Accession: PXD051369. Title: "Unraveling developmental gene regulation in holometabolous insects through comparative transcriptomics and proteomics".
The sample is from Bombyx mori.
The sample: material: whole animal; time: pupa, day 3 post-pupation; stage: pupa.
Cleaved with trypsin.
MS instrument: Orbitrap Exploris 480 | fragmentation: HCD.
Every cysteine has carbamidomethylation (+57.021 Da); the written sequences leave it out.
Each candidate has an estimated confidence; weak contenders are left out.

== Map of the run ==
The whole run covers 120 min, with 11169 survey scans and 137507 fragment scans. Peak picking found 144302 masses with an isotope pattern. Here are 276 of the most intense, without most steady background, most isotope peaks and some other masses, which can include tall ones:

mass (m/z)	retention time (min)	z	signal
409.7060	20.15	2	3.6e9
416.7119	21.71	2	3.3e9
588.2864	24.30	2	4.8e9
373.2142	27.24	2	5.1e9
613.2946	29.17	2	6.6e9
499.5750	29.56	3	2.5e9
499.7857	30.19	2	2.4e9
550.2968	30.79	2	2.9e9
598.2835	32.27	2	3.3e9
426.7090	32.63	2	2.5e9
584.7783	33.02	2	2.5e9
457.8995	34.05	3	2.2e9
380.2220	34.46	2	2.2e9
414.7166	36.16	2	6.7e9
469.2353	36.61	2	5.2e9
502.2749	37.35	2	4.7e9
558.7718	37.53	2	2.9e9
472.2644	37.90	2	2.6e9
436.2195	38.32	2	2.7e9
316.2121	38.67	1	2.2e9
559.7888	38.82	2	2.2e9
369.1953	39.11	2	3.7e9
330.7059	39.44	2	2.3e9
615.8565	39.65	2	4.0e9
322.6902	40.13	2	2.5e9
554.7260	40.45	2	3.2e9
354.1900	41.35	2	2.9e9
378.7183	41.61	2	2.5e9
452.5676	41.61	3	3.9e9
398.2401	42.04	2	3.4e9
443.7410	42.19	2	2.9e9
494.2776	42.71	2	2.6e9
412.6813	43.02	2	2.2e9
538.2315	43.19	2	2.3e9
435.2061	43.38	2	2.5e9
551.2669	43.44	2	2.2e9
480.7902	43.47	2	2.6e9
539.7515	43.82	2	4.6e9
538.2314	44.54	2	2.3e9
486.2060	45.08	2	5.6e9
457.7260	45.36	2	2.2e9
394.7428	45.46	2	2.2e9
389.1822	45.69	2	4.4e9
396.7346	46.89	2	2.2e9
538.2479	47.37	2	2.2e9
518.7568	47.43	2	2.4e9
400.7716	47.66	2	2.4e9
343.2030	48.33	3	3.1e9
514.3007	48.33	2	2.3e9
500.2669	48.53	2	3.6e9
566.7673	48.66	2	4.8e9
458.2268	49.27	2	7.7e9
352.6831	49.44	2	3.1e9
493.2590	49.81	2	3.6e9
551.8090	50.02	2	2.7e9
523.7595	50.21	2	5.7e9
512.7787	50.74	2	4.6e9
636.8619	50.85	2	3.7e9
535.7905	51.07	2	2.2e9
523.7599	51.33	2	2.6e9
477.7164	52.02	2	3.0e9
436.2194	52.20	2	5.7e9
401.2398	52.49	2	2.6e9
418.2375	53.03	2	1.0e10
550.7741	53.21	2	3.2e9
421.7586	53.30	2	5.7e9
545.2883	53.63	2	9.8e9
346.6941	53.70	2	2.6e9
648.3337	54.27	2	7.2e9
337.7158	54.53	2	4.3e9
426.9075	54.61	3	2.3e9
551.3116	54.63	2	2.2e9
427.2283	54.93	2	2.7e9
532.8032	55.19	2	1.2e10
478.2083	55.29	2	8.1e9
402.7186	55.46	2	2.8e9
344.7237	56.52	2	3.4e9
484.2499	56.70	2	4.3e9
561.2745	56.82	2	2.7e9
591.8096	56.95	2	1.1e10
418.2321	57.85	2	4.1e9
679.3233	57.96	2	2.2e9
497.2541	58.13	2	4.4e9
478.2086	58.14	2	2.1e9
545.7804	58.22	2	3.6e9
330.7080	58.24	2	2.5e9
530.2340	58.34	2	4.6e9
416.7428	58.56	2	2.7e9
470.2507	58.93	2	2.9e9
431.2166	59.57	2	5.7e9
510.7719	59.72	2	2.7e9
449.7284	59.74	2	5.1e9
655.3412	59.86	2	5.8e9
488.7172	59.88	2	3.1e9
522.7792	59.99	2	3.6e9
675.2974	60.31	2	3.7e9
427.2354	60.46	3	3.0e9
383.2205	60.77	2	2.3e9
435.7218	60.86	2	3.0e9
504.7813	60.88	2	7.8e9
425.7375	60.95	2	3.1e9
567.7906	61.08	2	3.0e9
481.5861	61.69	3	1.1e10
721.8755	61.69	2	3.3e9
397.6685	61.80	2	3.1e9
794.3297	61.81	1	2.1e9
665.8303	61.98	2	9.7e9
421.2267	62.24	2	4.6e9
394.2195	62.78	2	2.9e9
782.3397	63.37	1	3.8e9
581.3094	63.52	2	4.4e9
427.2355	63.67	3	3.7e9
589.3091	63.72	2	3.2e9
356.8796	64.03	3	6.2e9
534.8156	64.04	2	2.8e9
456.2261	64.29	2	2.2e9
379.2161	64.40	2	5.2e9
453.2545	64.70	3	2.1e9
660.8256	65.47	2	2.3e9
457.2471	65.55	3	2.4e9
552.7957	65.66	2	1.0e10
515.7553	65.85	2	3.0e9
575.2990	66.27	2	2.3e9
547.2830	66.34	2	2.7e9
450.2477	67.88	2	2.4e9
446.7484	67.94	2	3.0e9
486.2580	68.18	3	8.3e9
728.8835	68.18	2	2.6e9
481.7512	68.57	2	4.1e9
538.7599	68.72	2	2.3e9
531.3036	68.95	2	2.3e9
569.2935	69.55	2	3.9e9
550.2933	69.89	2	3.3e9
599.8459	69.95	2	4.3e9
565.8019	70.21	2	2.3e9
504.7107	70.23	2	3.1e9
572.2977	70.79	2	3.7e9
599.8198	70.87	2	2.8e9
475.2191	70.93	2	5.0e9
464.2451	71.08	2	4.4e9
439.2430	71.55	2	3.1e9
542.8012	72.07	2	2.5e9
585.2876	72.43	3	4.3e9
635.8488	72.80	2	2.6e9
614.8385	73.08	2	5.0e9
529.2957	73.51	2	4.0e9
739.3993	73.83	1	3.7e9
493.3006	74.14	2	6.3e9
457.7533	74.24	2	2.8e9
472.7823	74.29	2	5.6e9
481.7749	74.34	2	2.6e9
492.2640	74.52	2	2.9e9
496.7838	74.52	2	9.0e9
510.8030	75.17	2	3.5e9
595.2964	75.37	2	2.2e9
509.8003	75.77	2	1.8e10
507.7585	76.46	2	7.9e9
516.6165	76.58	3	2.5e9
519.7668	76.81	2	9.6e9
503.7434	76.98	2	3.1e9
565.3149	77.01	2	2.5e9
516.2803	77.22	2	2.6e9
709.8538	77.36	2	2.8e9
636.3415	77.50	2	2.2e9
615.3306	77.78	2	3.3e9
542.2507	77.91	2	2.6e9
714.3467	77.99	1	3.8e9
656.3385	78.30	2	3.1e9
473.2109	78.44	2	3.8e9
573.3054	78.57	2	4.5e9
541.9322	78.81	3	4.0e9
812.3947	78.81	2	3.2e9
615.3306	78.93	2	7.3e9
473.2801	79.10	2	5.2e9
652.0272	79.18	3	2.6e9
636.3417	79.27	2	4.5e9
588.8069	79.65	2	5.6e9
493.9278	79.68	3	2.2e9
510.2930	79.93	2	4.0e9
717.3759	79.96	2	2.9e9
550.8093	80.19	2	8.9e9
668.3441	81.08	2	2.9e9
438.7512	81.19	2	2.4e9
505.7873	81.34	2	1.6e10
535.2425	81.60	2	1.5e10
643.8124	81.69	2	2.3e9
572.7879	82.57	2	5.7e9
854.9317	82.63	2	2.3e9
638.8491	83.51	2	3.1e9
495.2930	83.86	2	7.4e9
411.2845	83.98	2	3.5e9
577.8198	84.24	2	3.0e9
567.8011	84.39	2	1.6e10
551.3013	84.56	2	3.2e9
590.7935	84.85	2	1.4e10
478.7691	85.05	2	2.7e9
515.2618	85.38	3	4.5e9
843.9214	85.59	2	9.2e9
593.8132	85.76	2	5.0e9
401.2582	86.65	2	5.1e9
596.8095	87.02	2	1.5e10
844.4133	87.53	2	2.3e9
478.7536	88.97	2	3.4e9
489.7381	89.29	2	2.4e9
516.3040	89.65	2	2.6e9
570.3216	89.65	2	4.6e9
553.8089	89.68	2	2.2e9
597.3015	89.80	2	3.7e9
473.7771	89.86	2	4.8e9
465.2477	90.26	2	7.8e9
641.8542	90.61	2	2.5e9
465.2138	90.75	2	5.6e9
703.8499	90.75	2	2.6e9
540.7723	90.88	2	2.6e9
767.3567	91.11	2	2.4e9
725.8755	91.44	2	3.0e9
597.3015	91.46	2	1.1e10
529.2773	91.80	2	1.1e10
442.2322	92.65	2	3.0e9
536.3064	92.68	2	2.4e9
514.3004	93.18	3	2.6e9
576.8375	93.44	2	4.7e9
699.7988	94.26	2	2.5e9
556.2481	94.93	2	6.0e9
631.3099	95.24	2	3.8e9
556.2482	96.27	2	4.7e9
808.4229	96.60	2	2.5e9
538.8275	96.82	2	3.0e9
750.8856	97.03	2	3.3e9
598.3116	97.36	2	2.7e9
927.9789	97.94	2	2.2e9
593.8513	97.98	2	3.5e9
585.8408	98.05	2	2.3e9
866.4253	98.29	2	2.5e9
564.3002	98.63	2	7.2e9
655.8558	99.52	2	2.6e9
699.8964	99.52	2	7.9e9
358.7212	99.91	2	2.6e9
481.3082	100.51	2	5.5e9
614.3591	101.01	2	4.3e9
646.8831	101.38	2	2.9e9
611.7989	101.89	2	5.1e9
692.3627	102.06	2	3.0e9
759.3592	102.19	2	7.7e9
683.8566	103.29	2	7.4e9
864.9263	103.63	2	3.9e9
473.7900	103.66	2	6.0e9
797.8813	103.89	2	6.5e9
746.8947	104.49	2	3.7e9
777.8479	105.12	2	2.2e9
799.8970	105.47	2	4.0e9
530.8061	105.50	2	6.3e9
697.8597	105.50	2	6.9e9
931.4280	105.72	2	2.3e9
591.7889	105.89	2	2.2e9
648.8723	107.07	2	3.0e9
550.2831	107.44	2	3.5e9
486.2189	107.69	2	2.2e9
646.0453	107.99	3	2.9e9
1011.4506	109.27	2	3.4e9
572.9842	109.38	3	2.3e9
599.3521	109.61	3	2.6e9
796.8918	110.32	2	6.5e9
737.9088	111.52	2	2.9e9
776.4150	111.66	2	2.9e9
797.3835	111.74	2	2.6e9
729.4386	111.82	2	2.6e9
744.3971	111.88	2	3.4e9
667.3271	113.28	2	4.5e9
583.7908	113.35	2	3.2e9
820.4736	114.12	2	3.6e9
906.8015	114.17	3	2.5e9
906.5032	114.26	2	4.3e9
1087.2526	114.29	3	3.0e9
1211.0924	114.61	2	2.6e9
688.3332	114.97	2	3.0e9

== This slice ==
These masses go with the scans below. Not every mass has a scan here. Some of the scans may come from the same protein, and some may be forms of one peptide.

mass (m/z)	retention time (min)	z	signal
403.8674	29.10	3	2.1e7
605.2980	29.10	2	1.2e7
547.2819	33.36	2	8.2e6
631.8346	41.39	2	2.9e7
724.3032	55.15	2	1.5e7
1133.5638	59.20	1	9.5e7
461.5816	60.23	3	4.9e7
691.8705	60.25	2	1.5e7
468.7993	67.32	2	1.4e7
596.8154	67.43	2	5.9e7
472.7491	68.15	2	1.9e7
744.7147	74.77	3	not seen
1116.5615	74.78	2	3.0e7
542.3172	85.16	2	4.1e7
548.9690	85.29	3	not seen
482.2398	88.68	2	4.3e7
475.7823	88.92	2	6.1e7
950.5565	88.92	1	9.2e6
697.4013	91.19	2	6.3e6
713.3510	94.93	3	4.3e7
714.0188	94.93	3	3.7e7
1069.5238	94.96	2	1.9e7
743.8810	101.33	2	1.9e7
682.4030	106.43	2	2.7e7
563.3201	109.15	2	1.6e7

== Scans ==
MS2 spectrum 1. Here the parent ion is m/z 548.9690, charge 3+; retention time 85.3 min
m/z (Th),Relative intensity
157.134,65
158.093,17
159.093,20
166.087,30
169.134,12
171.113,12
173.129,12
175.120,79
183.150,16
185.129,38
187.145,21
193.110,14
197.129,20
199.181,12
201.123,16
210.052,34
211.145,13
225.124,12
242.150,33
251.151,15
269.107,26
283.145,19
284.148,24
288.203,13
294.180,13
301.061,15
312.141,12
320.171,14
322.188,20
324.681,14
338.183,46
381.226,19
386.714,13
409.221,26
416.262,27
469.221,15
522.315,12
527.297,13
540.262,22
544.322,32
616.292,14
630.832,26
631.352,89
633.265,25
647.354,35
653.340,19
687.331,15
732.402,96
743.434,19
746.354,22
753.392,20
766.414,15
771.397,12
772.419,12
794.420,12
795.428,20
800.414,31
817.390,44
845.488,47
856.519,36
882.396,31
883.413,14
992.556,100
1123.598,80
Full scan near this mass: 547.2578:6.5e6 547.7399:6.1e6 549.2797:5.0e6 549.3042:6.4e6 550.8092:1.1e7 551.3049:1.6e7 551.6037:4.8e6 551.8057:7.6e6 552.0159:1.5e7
Best hit: IASLHMFLTSQQIR, probability 0.99
Source protein: Vitellogenin domain-containing protein (A0A8R2AMY0)
Assignments:
157.134,a2
158.093,y1-NH3
173.129,int. SL-CO
175.120,y1
185.129,b2
201.123,int. SL
242.150,int. QI
251.151,int. LH
269.107,int. HM
288.203,y2
320.171,int. SLH-H2O
338.183,int. SLH
409.221,int. ASLH
416.262,y3
469.221,int. SLHM
527.297,y4-NH3
544.322,y4
630.832,y10^2
631.352,y5
653.340,b6
732.402,y6
766.414,y13^2
772.419,a7
800.414,b7
845.488,y7
992.556,y8
1123.598,y9

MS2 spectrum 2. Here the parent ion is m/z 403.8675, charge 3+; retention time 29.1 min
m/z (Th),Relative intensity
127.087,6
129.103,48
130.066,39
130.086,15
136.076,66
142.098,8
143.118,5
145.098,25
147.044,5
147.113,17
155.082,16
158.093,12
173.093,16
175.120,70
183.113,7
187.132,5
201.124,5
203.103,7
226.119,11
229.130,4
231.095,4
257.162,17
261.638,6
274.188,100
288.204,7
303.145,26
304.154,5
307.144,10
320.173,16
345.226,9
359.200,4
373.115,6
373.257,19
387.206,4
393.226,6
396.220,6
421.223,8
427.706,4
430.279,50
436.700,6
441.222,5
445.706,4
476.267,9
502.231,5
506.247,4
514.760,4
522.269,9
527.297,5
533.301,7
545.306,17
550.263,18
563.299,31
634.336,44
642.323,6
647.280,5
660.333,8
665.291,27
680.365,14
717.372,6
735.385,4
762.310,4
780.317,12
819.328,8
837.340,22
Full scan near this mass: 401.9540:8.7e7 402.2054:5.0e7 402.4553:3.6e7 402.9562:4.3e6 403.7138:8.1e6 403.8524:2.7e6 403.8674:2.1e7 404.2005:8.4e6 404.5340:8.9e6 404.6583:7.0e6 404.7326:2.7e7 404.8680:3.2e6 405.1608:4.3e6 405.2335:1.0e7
Best hit: YRTEDDGVVR, probability 0.99
Source protein: Vitellogenin domain-containing protein (A0A8R2AMY0)
Assignments:
136.076,Imm-Y
158.093,y1-NH3
175.120,y1
187.132,y3^2
257.162,y2-NH3
274.188,y2
303.145,b2-NH3
320.173,b2
373.257,y3
393.226,a3
421.223,b3
430.279,y4
502.231,int. RTED
514.760,y9-H2O^2
522.269,a4
527.297,y5-H2O
545.306,y5
550.263,b4
642.323,y6-H2O
647.280,b5-H2O
660.333,y6
665.291,b5
762.310,b6-H2O
780.317,b6
819.328,b7-H2O
837.340,b7

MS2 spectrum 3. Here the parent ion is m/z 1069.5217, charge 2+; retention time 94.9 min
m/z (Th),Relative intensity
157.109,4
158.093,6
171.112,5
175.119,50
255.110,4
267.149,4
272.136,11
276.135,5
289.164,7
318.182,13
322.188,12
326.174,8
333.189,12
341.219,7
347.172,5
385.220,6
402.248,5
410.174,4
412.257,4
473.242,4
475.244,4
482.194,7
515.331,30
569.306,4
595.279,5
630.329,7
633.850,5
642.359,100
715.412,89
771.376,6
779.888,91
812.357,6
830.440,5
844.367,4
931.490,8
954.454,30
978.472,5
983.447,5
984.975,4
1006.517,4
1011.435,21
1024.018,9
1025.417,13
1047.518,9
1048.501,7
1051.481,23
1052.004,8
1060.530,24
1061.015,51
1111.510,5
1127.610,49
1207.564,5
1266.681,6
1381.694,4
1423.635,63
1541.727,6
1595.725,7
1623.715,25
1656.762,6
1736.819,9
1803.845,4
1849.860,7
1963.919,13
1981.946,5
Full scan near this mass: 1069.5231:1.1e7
Best hit: GIFFDCDRPVTDAELLNR, probability 0.99
Source protein: Vitellogenin domain-containing protein (A0A8R2AMY0)
Assignments:
157.109,y1-H2O
158.093,y1-NH3
171.112,b2
175.119,y1
272.136,y2-NH3
289.164,y2
318.182,b3
341.219,int. LLN
385.220,y3-NH3
402.248,y3
410.174,int. FFD
515.331,y4
595.279,b10-H2O^2
633.850,y11-NH3^2
642.359,y11^2
715.412,y6
771.376,y13-NH3^2
779.888,y13^2
812.357,b14^2
830.440,y7
931.490,y8
983.447,a8
1011.435,b8
1060.530,prec-H2O^2
1061.015,prec-NH3^2
1127.610,y10
1207.564,b10
1266.681,y11-NH3
1423.635,b12
1541.727,y13-NH3
1595.725,a14
1623.715,b14
1656.762,y14-NH3
1736.819,b15
1803.845,y15-NH3
1963.919,b17

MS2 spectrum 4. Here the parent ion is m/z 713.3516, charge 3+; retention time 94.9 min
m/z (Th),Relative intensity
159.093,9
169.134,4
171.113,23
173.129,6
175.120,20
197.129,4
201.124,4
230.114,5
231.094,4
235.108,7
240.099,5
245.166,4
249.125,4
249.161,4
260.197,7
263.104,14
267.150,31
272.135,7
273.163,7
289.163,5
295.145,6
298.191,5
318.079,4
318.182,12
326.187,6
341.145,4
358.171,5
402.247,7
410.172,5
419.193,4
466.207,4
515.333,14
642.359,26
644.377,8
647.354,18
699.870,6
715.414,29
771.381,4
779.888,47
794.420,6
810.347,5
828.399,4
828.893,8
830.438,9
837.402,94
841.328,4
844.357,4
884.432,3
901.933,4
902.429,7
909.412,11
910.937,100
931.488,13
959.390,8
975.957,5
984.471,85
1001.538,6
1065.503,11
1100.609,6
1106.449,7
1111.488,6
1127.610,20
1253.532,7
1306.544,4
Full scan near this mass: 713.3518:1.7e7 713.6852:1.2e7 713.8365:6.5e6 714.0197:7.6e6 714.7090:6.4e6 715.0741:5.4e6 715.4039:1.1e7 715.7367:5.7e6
Same neutral mass as scan 3, in a different charge state and at about the same time. Shared peaks include scan 3's y3, y4, y6, y7, y8, y10, y11^2 and y13^2.
Best hit: GIFFDCDRPVTDAELLNR, probability 0.99
Source protein: Vitellogenin domain-containing protein (A0A8R2AMY0)
Assignments:
169.134,int. PV-CO
171.113,b2
173.129,int. VT-CO
175.120,y1
197.129,int. PV
201.124,int. VT
235.108,int. FD-CO
263.104,int. FD
267.150,int. FF-CO
272.135,y2-NH3
289.163,y2
295.145,int. FF
318.182,b3
402.247,y3
410.172,int. FFD
515.333,y4
642.359,y11^2
644.377,y5
699.870,y12^2
715.414,y6
771.381,y13-NH3^2
779.888,y13^2
828.399,y14-H2O^2
828.893,y14-NH3^2
830.438,y7
837.402,y14^2
901.933,y15-H2O^2
902.429,y15-NH3^2
910.937,y15^2
931.488,y8
975.957,y16-NH3^2
984.471,y16^2
1127.610,y10

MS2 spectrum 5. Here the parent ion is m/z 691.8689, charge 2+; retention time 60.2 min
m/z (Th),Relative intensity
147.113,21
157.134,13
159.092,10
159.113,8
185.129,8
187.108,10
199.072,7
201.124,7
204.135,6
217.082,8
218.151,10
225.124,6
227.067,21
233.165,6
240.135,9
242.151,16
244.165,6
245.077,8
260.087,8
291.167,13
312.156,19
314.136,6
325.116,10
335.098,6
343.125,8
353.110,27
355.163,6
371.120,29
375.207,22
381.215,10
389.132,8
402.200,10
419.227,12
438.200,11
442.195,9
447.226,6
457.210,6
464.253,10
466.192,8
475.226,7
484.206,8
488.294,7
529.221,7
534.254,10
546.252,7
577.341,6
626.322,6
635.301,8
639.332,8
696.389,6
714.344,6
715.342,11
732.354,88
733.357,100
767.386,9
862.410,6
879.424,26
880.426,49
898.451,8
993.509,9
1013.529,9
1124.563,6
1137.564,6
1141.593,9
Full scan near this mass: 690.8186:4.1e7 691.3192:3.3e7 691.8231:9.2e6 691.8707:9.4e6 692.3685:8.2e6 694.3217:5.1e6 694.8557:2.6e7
Best hit: IQQSMVAHLPMK, probability 0.90
Source protein: Vitellogenin domain-containing protein (A0A8R2AMY0)
Assignments:
147.113,y1
225.124,b2-NH3
242.151,b2
375.207,y3
488.294,y4
626.322,y11-H2O^2
696.389,y6
1013.529,y9
1124.563,y10-NH3
1141.593,y10
Probable second peptide in the scan: EDGSLFPTDQSGK/2 at m/z 690.82, with y2 204.135, b2 245.077, y3 291.167, b4 389.132, y4 419.227, y5 534.254, y6 635.301, y7 732.354, y8 879.424

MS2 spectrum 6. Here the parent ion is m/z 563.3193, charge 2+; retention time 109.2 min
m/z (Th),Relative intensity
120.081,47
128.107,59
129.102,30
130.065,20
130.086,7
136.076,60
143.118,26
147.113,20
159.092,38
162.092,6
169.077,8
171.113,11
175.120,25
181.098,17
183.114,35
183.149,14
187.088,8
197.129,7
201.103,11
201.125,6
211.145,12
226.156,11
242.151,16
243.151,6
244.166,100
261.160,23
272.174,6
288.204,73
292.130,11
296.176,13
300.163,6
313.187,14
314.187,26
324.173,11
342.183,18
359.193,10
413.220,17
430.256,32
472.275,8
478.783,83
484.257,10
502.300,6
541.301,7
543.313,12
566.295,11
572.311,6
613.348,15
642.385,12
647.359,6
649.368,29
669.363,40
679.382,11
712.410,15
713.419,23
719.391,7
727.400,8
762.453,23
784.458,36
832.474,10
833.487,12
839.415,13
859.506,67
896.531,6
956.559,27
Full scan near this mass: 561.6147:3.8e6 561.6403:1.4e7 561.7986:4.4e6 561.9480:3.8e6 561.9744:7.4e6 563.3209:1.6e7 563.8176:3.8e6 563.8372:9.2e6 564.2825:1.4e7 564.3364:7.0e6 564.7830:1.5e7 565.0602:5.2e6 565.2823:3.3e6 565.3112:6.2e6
Best hit: (+42.01)-LWAAVAIDPK, probability 0.75; else something else, probability 0.25
Source protein: Vitellogenin domain-containing protein (A0A8R2AMY0), if the peptide is right
Assignments:
128.107,a1
129.102,y1-H2O
130.086,y1-NH3
147.113,y1
159.092,Imm-W
226.156,y2-H2O
242.151,int. AAV
244.166,y2
313.187,int. AAVA
314.187,a2
324.173,b2-H2O
342.183,b2
359.193,y3
413.220,b3
472.275,y4
484.257,b4
543.313,y5
642.385,y6
713.419,y7
784.458,y8

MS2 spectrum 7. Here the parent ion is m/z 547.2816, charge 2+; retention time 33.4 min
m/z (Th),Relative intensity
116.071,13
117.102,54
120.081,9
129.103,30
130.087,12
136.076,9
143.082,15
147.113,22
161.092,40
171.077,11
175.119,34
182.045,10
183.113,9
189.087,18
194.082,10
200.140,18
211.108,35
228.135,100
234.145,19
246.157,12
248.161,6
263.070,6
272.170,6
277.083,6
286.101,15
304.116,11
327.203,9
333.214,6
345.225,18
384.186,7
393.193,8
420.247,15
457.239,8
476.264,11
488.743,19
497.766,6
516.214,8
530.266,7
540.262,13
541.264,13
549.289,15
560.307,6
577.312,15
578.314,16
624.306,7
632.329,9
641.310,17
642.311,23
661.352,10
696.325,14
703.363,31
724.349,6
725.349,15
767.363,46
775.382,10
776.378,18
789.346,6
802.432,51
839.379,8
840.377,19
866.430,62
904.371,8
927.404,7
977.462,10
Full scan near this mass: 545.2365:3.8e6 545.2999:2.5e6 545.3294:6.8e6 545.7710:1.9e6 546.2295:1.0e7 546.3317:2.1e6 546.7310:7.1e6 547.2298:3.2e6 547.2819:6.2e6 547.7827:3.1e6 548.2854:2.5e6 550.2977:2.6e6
Best hit: VQVAM(+15.99)ESVSK, probability 0.99
Source protein: Vitellogenin domain-containing protein (A0A8R2AMY0)
Assignments:
129.103,y1-H2O
130.087,y1-NH3
147.113,y1
200.140,a2
211.108,b2-NH3
228.135,b2
234.145,y2
327.203,b3
333.214,y3
384.186,y7^2
420.247,y4
488.743,y9-H2O^2
549.289,y5
632.329,y6-CH4SO
696.325,y6
703.363,y7-CH4SO
767.363,y7
802.432,y8-CH4SO
866.430,y8
977.462,y9-NH3
Probable second peptide in the scan: TSDM(+15.99)TFM(+15.99)AR/2 at m/z 546.23, with y1 175.119, b2 189.087, y2 246.157, b3 304.116, y3 393.193, y4 540.262, y5 641.310

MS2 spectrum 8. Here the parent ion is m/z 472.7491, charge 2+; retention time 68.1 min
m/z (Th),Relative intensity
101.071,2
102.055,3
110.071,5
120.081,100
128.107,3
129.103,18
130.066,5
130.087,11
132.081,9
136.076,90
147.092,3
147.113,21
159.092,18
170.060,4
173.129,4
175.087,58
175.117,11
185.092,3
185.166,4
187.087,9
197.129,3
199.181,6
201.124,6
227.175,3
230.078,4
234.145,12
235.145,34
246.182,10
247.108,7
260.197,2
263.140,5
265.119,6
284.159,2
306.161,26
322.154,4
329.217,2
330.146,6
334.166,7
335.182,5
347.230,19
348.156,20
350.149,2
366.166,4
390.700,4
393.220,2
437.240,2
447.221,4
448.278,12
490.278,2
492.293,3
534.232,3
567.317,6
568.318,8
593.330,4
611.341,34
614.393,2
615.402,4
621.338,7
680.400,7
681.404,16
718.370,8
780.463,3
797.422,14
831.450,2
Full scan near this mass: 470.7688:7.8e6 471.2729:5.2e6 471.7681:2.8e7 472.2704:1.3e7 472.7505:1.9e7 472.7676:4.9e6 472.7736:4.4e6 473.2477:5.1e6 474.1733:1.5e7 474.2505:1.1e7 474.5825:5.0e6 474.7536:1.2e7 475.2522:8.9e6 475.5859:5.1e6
Best hit: FWYTTVK, probability 0.98
Source protein: Vitellogenin domain-containing protein (A0A8R2AMY0)
Assignments:
120.081,Imm-F
129.103,y1-H2O
130.087,y1-NH3
136.076,Imm-Y
147.113,y1
159.092,Imm-W
173.129,int. TV-CO
201.124,int. TV
246.182,y2
247.108,int. YT-H2O
265.119,int. YT
306.161,a2
322.154,int. WY-CO
329.217,y3-H2O
347.230,y3
348.156,int. YTT-H2O
350.149,int. WY
366.166,int. YTT
390.700,y6-NH3^2
448.278,y4
593.330,y5-H2O
611.341,y5
797.422,y6

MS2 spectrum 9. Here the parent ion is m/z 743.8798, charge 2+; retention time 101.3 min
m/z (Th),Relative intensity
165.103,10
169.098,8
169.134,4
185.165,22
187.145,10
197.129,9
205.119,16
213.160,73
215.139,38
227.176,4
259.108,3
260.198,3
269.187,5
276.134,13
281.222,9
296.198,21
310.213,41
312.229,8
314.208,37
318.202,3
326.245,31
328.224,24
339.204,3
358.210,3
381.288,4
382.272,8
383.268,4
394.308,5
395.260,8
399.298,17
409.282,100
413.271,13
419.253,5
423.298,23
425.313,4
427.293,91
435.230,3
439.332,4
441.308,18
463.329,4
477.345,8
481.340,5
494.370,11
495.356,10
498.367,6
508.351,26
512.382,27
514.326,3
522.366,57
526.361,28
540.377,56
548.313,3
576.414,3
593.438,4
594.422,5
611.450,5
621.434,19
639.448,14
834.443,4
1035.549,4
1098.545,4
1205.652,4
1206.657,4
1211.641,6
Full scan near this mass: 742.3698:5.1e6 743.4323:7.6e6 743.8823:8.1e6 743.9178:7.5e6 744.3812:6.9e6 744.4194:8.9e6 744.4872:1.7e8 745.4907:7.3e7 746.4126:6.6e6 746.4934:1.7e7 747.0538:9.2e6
Best hit: FQLTYFSLENPK, probability 0.90
Source protein: Vitellogenin domain-containing protein (A0A8R2AMY0)
Assignments:
259.108,b2-NH3
276.134,b2
358.210,y3
834.443,y7
1098.545,y9
1211.641,y10

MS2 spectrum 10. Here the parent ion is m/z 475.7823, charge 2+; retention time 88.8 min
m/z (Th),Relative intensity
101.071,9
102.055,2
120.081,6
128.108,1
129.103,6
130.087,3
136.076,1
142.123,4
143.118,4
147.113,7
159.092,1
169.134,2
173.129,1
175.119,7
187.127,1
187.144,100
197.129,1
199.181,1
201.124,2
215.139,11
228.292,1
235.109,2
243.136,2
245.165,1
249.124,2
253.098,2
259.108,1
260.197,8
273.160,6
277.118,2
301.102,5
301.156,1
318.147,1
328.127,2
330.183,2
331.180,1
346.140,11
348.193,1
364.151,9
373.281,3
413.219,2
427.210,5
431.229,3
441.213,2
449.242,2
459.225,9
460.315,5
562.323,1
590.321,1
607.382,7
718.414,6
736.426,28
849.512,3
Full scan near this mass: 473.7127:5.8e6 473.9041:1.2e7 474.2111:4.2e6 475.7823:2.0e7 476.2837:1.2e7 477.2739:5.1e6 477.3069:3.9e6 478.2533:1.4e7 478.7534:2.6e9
Best hit: TIEFSLIK, probability 0.99
Source protein: Vitellogenin domain-containing protein (A0A8R2AMY0)
Assignments:
102.055,Imm-E
120.081,Imm-F
129.103,y1-H2O
130.087,y1-NH3
147.113,y1
173.129,int. SL-CO
187.144,a2
197.129,b2-H2O
201.124,int. SL
215.139,b2
235.109,int. FS
243.136,int. IE
249.124,int. EF-CO
259.108,int. EF-H2O
260.197,y2
277.118,int. EF
330.183,int. FSL-H2O
346.140,int. EFS-H2O
348.193,int. FSL
364.151,int. EFS
373.281,y3
460.315,y4
607.382,y5
718.414,y6-H2O
736.426,y6
849.512,y7

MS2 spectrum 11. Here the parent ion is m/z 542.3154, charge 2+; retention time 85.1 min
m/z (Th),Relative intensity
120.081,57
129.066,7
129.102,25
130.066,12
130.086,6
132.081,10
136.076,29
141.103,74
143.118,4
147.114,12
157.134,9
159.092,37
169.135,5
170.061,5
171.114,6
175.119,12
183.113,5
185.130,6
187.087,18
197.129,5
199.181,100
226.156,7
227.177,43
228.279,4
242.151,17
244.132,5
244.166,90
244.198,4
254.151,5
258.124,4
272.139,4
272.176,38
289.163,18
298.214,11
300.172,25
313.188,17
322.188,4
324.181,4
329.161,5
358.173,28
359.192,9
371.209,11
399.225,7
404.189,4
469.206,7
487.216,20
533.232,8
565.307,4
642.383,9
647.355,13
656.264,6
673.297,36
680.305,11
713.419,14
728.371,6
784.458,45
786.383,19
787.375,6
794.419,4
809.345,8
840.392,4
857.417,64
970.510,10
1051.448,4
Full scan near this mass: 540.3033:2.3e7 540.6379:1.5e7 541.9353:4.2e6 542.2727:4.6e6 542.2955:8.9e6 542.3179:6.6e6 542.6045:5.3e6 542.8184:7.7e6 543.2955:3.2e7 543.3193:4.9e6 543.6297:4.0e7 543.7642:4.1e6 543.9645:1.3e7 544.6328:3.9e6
Best hit: LWAAVAIDPK, probability 0.99
Source protein: Vitellogenin domain-containing protein (A0A8R2AMY0)
Assignments:
129.102,y1-H2O
130.086,y1-NH3
147.114,y1
159.092,Imm-W
226.156,y2-H2O
242.151,int. AAV
244.166,y2
272.176,a2
300.172,b2
313.188,int. AAVA
329.161,int. WAA
359.192,y3
371.209,b3
399.225,int. VAID
642.383,y6
713.419,y7
784.458,y8
Probable second peptide in the scan: LLLAYGGQEFEDNR/3 at m/z 542.27, with y1 175.119, b2 227.177, y2 289.163, y3 404.189, y4 533.232, y5 680.305, y6 809.345, y9 1051.448

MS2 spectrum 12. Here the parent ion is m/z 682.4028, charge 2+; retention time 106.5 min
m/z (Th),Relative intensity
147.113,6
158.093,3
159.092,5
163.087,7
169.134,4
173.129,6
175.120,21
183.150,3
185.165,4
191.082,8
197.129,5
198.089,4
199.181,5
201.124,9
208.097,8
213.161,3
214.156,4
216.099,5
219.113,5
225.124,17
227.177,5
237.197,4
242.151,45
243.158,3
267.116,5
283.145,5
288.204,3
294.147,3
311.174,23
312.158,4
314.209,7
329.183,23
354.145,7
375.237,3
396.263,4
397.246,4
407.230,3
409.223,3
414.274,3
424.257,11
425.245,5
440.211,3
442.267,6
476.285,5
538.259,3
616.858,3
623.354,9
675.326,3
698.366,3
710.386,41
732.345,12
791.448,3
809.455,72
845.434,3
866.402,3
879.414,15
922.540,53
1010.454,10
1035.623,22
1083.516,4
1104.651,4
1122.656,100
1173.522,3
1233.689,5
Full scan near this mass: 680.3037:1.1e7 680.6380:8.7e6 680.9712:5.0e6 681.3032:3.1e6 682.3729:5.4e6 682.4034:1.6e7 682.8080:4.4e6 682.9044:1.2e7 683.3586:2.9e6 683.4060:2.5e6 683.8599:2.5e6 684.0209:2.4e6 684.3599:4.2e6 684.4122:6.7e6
Best hit: LQSLIVSFTSIR, probability 0.99
Source protein: Vitellogenin domain-containing protein (A0A8R2AMY0)
Assignments:
158.093,y1-NH3
173.129,int. SL-CO
175.120,y1
185.165,int. IV-CO
198.089,int. QS-H2O
199.181,int. LI-CO
201.124,int. SL
213.161,int. IV
214.156,a2
216.099,int. QS
225.124,b2-NH3
227.177,int. LI
242.151,b2
288.204,y2
311.174,b3-H2O
312.158,b3-NH3
314.209,int. SLI
329.183,b3
375.237,y3
414.274,a4
424.257,b4-H2O
425.245,b4-NH3
442.267,b4
476.285,y4
616.858,y11-H2O^2
623.354,y5
710.386,y6
791.448,y7-H2O
809.455,y7
922.540,y8
1035.623,y9
1104.651,y10-H2O
1122.656,y10
1233.689,y11-NH3

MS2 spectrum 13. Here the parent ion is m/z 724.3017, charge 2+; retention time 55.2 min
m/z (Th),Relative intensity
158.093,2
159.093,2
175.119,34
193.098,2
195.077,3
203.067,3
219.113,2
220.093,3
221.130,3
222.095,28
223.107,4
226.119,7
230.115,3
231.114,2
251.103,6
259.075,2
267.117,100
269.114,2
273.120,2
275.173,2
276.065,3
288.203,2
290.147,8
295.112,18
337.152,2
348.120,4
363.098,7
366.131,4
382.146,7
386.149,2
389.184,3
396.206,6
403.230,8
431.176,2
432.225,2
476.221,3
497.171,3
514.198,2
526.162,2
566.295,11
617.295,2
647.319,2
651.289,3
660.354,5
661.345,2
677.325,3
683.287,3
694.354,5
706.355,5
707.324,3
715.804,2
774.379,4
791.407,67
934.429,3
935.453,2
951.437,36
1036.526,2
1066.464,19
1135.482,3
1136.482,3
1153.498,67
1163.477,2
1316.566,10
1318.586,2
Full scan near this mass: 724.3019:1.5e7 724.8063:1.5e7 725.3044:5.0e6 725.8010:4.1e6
Best hit: MYSDCPQYLDR, probability 0.99
Source protein: Vitellogenin domain-containing protein (A0A8R2AMY0)
Assignments:
158.093,y1-NH3
175.119,y1
203.067,int. SD
223.107,int. YS-CO
226.119,int. PQ
251.103,int. YS
267.117,a2
273.120,y2-NH3
276.065,int. DC
290.147,y2
295.112,b2
348.120,int. YSD-H2O
363.098,int. SDC
366.131,int. YSD
382.146,b3
386.149,int. CPQ
389.184,int. PQY
396.206,y6^2
403.230,y3
476.221,y7^2
497.171,b4
526.162,int. YSDC
566.295,y4
617.295,int. PQYLD
677.325,y5-NH3
694.354,y5
774.379,y6-NH3
791.407,y6
951.437,y7
1066.464,y8
1135.482,y9-H2O
1136.482,y9-H2O M+1
1153.498,y9
1316.566,y10

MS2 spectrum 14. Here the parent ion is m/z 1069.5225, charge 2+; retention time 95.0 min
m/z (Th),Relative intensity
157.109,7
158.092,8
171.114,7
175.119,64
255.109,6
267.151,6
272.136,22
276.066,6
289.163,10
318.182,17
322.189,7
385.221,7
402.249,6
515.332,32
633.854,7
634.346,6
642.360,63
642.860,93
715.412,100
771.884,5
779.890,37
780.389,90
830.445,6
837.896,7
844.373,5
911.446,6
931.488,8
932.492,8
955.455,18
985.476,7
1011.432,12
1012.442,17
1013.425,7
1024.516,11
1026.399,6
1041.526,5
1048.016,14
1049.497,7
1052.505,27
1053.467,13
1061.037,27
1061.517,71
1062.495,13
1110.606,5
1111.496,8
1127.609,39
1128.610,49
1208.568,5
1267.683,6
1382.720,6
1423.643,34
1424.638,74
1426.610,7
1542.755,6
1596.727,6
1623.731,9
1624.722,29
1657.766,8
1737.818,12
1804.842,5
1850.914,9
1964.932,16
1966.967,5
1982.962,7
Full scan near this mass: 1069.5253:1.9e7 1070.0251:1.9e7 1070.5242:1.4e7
The same precursor as scan 3 and at about the same time. The peaks in common include that scan's y3, y4, y6, y7, y8, y10, y11^2 and y13^2.
Best hit: GIFFDCDRPVTDAELLNR, probability 0.99
Source protein: Vitellogenin domain-containing protein (A0A8R2AMY0)
Assignments:
157.109,y1-H2O
158.092,y1-NH3
171.114,b2
175.119,y1
272.136,y2-NH3
289.163,y2
318.182,b3
385.221,y3-NH3
402.249,y3
515.332,y4
642.360,y11^2
642.860,y11^2 M+1
715.412,y6
779.890,y13^2
830.445,y7
931.488,y8
932.492,y8 M+1
1011.432,b8
1127.609,y10
1128.610,y10 M+1
1423.643,b12
1623.731,b14

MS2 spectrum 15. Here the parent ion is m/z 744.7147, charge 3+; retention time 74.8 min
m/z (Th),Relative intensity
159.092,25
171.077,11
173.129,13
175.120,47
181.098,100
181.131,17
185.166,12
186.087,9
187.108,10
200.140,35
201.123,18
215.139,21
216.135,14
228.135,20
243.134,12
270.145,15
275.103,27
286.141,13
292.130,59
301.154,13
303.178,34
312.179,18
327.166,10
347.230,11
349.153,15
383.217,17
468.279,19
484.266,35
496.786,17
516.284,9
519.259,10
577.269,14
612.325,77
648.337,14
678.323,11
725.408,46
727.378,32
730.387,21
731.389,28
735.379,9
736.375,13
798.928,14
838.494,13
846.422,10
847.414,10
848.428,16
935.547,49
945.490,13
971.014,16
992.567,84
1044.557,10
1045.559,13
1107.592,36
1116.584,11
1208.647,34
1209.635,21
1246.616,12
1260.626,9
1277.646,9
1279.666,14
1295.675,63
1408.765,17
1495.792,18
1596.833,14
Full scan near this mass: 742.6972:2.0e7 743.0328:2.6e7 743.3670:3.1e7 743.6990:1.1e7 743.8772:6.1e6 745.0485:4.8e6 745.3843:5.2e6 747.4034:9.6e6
Best hit: YQGTSVTSLSTDGPLIQTAHR, probability 0.99
Source protein: Vitellogenin domain-containing protein (A0A8R2AMY0)
Assignments:
173.129,int. VT-CO
175.120,y1
186.087,int. QG
187.108,int. SV
201.123,int. VT
275.103,b2-NH3
292.130,b2
301.154,int. QTA
312.179,y2
349.153,b3
383.217,y3
468.279,y8^2
484.266,y4
496.786,y9^2
612.325,y5
648.337,y12^2
725.408,y6
798.928,y15^2
838.494,y7
935.547,y8
971.014,y19^2
992.567,y9
1107.592,y10
1208.647,y11
1295.675,y12
1408.765,y13
1495.792,y14
1596.833,y15

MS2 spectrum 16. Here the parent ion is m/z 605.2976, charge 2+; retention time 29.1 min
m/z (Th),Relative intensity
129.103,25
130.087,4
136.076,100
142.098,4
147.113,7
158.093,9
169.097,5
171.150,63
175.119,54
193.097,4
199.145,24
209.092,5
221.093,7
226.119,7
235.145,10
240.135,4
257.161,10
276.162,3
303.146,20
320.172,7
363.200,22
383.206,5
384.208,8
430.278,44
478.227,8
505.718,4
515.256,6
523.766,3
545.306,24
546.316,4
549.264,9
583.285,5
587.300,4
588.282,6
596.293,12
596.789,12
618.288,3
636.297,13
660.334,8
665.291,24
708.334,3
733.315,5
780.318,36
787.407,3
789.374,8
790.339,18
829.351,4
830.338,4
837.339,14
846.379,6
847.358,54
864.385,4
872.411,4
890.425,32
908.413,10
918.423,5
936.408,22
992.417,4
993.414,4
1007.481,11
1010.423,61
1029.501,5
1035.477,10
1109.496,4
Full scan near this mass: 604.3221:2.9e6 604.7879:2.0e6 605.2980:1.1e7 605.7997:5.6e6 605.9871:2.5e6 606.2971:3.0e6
The same neutral mass as scan 2, in a different charge state and at about the same time. Shared peaks include that scan's b2, b5, b6, b7, y1, y4, y5 and y6.
Best hit: YRTEDDGVVR, probability 0.99
Source protein: Vitellogenin domain-containing protein (A0A8R2AMY0)
Assignments:
136.076,Imm-Y
158.093,y1-NH3
171.150,int. VV-CO
175.119,y1
199.145,int. VV
257.161,y2-NH3
303.146,b2-NH3
320.172,b2
430.278,y4
515.256,y9-NH3^2
523.766,y9^2
545.306,y5
596.293,prec-H2O^2
596.789,prec-NH3^2
660.334,y6
665.291,b5
780.318,b6
789.374,y7
837.339,b7
872.411,y8-H2O
890.425,y8
908.413,a8
936.408,b8
1007.481,a9
1029.501,y9-NH3
1035.477,b9

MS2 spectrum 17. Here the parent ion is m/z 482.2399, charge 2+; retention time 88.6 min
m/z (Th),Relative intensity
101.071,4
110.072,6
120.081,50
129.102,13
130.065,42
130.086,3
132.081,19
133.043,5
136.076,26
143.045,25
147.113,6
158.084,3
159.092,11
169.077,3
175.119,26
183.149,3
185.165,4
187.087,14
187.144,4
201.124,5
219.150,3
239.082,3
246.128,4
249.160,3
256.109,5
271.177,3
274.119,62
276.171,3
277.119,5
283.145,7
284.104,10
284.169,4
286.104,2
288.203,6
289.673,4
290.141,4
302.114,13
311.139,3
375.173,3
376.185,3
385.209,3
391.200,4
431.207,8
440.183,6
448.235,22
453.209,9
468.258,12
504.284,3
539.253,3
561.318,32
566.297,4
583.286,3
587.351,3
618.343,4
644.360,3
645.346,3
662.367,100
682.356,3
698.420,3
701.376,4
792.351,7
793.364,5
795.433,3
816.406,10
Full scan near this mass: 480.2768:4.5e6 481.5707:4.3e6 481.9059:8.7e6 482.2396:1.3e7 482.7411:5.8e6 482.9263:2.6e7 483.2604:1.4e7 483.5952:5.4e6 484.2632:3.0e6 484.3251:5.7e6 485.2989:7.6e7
Best hit: DWTLCLR, probability 0.99
Source protein: Vitellogenin domain-containing protein (A0A8R2AMY0)
Assignments:
133.043,Imm-C(cam)
159.092,Imm-W
175.119,y1
271.177,y2-NH3
274.119,a2
284.104,b2-H2O
288.203,y2
302.114,b2
375.173,int. TLC
431.207,y3-NH3
448.235,y3
561.318,y4
644.360,y5-H2O
645.346,y5-NH3
662.367,y5
Probable second peptide in the scan: YFEVILVDPSHK/3 at m/z 482.93, with y1 147.113, b2 311.139, b3 440.183, y4 468.258, b4 539.253, y5 583.286, y6 682.356, y7 795.433

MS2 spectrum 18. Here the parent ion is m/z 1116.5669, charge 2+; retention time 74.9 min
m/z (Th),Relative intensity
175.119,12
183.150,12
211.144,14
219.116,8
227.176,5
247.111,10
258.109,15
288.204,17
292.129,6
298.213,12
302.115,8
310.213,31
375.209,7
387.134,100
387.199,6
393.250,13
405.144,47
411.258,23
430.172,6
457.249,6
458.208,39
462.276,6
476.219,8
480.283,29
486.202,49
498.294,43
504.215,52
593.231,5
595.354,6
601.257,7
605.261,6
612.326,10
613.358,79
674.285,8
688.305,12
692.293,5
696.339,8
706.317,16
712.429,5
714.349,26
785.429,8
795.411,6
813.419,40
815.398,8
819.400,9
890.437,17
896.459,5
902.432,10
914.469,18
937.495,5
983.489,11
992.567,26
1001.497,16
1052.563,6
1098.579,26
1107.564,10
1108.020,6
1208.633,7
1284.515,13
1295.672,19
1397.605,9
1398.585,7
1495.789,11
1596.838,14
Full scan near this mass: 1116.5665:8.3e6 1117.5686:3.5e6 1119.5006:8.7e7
Same neutral mass as scan 15, in a different charge state and at about the same time. The peaks in common include that scan's b2, y1, y5, y9, y11, y12, y14 and y15.
Best hit: YQGTSVTSLSTDGPLIQTAHR, probability 0.90
Source protein: Vitellogenin domain-containing protein (A0A8R2AMY0)
Assignments:
175.119,y1
292.129,b2
612.326,y5
992.567,y9
1107.564,prec-H2O^2
1208.633,y11
1295.672,y12
1495.789,y14
1596.838,y15

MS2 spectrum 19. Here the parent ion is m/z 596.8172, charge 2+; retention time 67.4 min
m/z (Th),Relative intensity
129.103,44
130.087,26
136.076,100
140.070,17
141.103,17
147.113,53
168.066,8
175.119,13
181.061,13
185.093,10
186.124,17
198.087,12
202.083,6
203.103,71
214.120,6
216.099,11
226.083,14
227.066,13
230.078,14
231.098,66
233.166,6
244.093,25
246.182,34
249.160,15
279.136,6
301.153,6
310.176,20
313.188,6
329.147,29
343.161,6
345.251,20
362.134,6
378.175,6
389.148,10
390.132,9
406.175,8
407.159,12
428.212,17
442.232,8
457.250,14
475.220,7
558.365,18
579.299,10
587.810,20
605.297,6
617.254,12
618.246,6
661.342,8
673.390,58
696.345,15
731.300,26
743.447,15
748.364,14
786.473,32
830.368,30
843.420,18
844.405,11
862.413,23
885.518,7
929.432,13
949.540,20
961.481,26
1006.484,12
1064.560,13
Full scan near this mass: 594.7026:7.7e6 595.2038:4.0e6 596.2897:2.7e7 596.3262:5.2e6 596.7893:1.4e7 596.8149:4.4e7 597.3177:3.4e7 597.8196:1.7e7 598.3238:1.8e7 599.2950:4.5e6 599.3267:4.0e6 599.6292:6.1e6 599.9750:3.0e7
Best hit: QDYIDNVVVK, probability 0.99
Source protein: Vitellogenin domain-containing protein (A0A8R2AMY0)
Assignments:
129.103,y1-H2O
130.087,y1-NH3
136.076,Imm-Y
147.113,y1
186.124,int. NV-CO
202.083,int. DN-CO
214.120,int. NV
216.099,a2
226.083,b2-H2O
227.066,b2-NH3
230.078,int. DN
244.093,b2
246.182,y2
313.188,int. NVV
329.147,int. DNV
343.161,int. IDN
345.251,y3
389.148,b3-H2O
390.132,b3-NH3
407.159,b3
428.212,int. DNVV
442.232,int. IDNV
558.365,y5
587.810,prec-H2O^2
617.254,b5-H2O
618.246,b5-NH3
673.390,y6
731.300,b6-H2O
786.473,y7
830.368,b7-H2O
929.432,b8-H2O
949.540,y8
1064.560,y9

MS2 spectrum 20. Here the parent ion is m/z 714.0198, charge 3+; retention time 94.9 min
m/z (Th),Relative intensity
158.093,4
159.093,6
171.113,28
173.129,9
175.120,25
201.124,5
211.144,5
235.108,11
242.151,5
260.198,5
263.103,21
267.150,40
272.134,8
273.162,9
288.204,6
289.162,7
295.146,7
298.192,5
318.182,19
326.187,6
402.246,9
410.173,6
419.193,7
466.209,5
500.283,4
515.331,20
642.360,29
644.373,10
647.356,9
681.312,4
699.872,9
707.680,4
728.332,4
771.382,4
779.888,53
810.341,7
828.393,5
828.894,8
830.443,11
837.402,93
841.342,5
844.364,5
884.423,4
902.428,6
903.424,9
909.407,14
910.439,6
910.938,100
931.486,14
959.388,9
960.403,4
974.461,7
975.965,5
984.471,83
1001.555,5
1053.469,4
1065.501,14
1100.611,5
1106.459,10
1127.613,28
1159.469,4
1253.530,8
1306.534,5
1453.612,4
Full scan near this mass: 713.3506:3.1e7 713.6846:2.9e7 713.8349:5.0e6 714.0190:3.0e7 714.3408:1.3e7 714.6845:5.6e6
Best hit: GIFFDCDRPVTDAELLNR isolated at M+2, probability 0.99
Source protein: Vitellogenin domain-containing protein (A0A8R2AMY0)
Assignments:
158.093,y1-NH3
171.113,b2
173.129,int. VT-CO
175.120,y1
201.124,int. VT
235.108,int. FD-CO
263.103,int. FD
267.150,int. FF-CO
272.134,y2-NH3
289.162,y2
295.146,int. FF
318.182,b3
402.246,y3
410.173,int. FFD
515.331,y4
642.360,y11^2
644.373,y5
699.872,y12^2
707.680,prec-NH3^3
771.382,y13-NH3^2
779.888,y13^2
828.393,y14-H2O^2
828.894,y14-NH3^2
830.443,y7
837.402,y14^2
902.428,y15-NH3^2
910.938,y15^2
931.486,y8
975.965,y16-NH3^2
984.471,y16^2
1127.613,y10

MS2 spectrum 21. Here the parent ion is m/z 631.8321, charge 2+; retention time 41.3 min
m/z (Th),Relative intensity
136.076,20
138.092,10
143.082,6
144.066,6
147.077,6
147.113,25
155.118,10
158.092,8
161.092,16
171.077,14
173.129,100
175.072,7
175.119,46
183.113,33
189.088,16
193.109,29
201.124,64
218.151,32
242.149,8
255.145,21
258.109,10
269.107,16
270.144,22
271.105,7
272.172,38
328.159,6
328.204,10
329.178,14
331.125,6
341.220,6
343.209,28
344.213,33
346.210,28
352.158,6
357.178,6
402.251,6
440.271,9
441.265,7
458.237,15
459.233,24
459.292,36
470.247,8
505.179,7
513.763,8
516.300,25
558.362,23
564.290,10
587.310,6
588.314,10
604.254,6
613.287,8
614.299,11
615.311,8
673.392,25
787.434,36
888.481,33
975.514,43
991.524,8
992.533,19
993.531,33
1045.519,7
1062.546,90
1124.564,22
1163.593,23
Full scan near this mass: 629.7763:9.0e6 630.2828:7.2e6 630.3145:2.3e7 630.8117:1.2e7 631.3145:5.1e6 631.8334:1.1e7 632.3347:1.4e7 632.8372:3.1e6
Best hit: VTSSTNDVLQAK, probability 0.99
Source protein: Vitellogenin domain-containing protein (A0A8R2AMY0)
Assignments:
147.077,int. SS-CO
147.113,y1
161.092,int. TS-CO
171.077,int. TS-H2O
173.129,a2
175.072,int. SS
183.113,b2-H2O
189.088,int. TS
201.124,b2
218.151,y2
242.149,int. LQ
270.144,b3-H2O
331.125,int. TND
341.220,int. VLQ
346.210,y3
357.178,b4-H2O
459.292,y4
558.362,y5
673.392,y6
787.434,y7
888.481,y8
975.514,y9
1045.519,b10
1062.546,y10
1163.593,y11

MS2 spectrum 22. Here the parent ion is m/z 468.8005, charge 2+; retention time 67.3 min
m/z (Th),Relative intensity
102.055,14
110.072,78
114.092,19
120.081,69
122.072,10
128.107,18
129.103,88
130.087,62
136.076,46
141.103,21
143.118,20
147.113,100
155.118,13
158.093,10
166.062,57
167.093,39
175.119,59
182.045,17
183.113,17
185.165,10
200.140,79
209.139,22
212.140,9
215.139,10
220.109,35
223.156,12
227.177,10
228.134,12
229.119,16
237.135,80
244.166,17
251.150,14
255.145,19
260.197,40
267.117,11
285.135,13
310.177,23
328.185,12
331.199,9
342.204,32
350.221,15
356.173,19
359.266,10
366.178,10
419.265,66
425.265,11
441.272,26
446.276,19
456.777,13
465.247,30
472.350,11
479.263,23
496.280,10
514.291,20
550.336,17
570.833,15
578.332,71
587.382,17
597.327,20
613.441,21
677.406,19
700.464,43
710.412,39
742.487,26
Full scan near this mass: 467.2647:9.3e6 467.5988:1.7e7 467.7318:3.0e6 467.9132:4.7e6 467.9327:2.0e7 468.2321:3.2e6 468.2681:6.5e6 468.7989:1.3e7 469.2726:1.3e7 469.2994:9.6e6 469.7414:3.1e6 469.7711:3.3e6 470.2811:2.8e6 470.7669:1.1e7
Best hit: VHIDIVIK, probability 0.99
Source protein: Vitellogenin domain-containing protein (A0A8R2AMY0)
Assignments:
110.072,Imm-H
129.103,y1-H2O
130.087,y1-NH3
147.113,y1
209.139,a2
237.135,b2
260.197,y2
328.185,int. DIV
342.204,int. IDI
350.221,b3
359.266,y3
366.178,int. HID
419.265,y7^2
441.272,int. IDIV
465.247,b4
472.350,y4
479.263,int. HIDI
550.336,a5
578.332,b5
587.382,y5
677.406,b6
700.464,y6

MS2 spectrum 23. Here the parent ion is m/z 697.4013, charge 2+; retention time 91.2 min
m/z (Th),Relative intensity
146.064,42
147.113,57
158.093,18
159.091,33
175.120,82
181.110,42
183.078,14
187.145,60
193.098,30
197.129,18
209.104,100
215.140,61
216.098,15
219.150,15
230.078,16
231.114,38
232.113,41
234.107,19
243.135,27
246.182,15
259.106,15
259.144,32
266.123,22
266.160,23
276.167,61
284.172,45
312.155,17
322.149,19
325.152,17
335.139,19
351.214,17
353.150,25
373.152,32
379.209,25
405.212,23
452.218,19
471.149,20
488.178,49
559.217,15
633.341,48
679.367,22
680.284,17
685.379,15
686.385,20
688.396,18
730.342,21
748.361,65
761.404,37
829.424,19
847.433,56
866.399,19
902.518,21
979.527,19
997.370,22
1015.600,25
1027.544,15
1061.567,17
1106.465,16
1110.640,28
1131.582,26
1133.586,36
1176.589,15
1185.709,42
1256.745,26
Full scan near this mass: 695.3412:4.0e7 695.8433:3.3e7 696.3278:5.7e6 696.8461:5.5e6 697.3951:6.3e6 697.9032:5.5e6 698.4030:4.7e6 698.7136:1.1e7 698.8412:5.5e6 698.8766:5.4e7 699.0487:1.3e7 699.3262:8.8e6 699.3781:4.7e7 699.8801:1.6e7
Best hit: HAGILSFASLLHK, probability 0.99
Source protein: Vitellogenin domain-containing protein (A0A8R2AMY0)
Assignments:
147.113,y1
181.110,a2
209.104,b2
266.123,b3
284.172,y2
351.214,a4
379.209,b4
688.396,prec-H2O^2
902.518,y8
979.527,b10-H2O
1015.600,y9
1110.640,b11
1185.709,y11
1256.745,y12

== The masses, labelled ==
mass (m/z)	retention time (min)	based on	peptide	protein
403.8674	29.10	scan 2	YRTEDDGVVR	Vitellogenin domain-containing protein (A0A8R2AMY0)
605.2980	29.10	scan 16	YRTEDDGVVR	Vitellogenin domain-containing protein (A0A8R2AMY0)
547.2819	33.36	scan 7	VQVAM(+15.99)ESVSK	Vitellogenin domain-containing protein (A0A8R2AMY0)
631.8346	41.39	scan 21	VTSSTNDVLQAK	Vitellogenin domain-containing protein (A0A8R2AMY0)
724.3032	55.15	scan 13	MYSDCPQYLDR	Vitellogenin domain-containing protein (A0A8R2AMY0)
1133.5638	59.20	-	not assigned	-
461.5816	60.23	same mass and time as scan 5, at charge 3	IQQSMVAHLPMK	Vitellogenin domain-containing protein (A0A8R2AMY0)
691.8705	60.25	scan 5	IQQSMVAHLPMK	Vitellogenin domain-containing protein (A0A8R2AMY0)
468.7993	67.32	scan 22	VHIDIVIK	Vitellogenin domain-containing protein (A0A8R2AMY0)
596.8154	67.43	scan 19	QDYIDNVVVK	Vitellogenin domain-containing protein (A0A8R2AMY0)
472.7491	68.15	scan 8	FWYTTVK	Vitellogenin domain-containing protein (A0A8R2AMY0)
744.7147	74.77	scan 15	YQGTSVTSLSTDGPLIQTAHR	Vitellogenin domain-containing protein (A0A8R2AMY0)
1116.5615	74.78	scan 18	YQGTSVTSLSTDGPLIQTAHR	Vitellogenin domain-containing protein (A0A8R2AMY0)
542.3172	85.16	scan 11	LWAAVAIDPK	Vitellogenin domain-containing protein (A0A8R2AMY0)
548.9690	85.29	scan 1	IASLHMFLTSQQIR	Vitellogenin domain-containing protein (A0A8R2AMY0)
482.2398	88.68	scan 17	DWTLCLR	Vitellogenin domain-containing protein (A0A8R2AMY0)
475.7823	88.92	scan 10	TIEFSLIK	Vitellogenin domain-containing protein (A0A8R2AMY0)
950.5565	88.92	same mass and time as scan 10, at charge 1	TIEFSLIK	Vitellogenin domain-containing protein (A0A8R2AMY0)
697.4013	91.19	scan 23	HAGILSFASLLHK	Vitellogenin domain-containing protein (A0A8R2AMY0)
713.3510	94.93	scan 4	GIFFDCDRPVTDAELLNR	Vitellogenin domain-containing protein (A0A8R2AMY0)
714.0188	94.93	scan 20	GIFFDCDRPVTDAELLNR isolated at M+2	Vitellogenin domain-containing protein (A0A8R2AMY0)
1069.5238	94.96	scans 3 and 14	GIFFDCDRPVTDAELLNR	Vitellogenin domain-containing protein (A0A8R2AMY0)
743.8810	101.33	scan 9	FQLTYFSLENPK	Vitellogenin domain-containing protein (A0A8R2AMY0)
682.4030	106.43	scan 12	LQSLIVSFTSIR	Vitellogenin domain-containing protein (A0A8R2AMY0)
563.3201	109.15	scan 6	(+42.01)-LWAAVAIDPK (uncertain)	Vitellogenin domain-containing protein (A0A8R2AMY0), if the peptide is right

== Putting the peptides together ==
- Scans 1, 2, 3, 4, 5, 7, 8, 9, 10, 11, 12, 13, 14, 15, 16, 17, 18, 19, 20, 21, 22 and 23: 17 peptides of Vitellogenin domain-containing protein (A0A8R2AMY0). These scans cover residues 418-448, 452-462, 495-504, 530-543, 565-571, 702-709, 771-782, 803-823, 826-837, 869-878, 899-916, 961-972, 977-986, 991-1002 and 1042-1048 of its 1326 residues. Scan 6 may belong here too.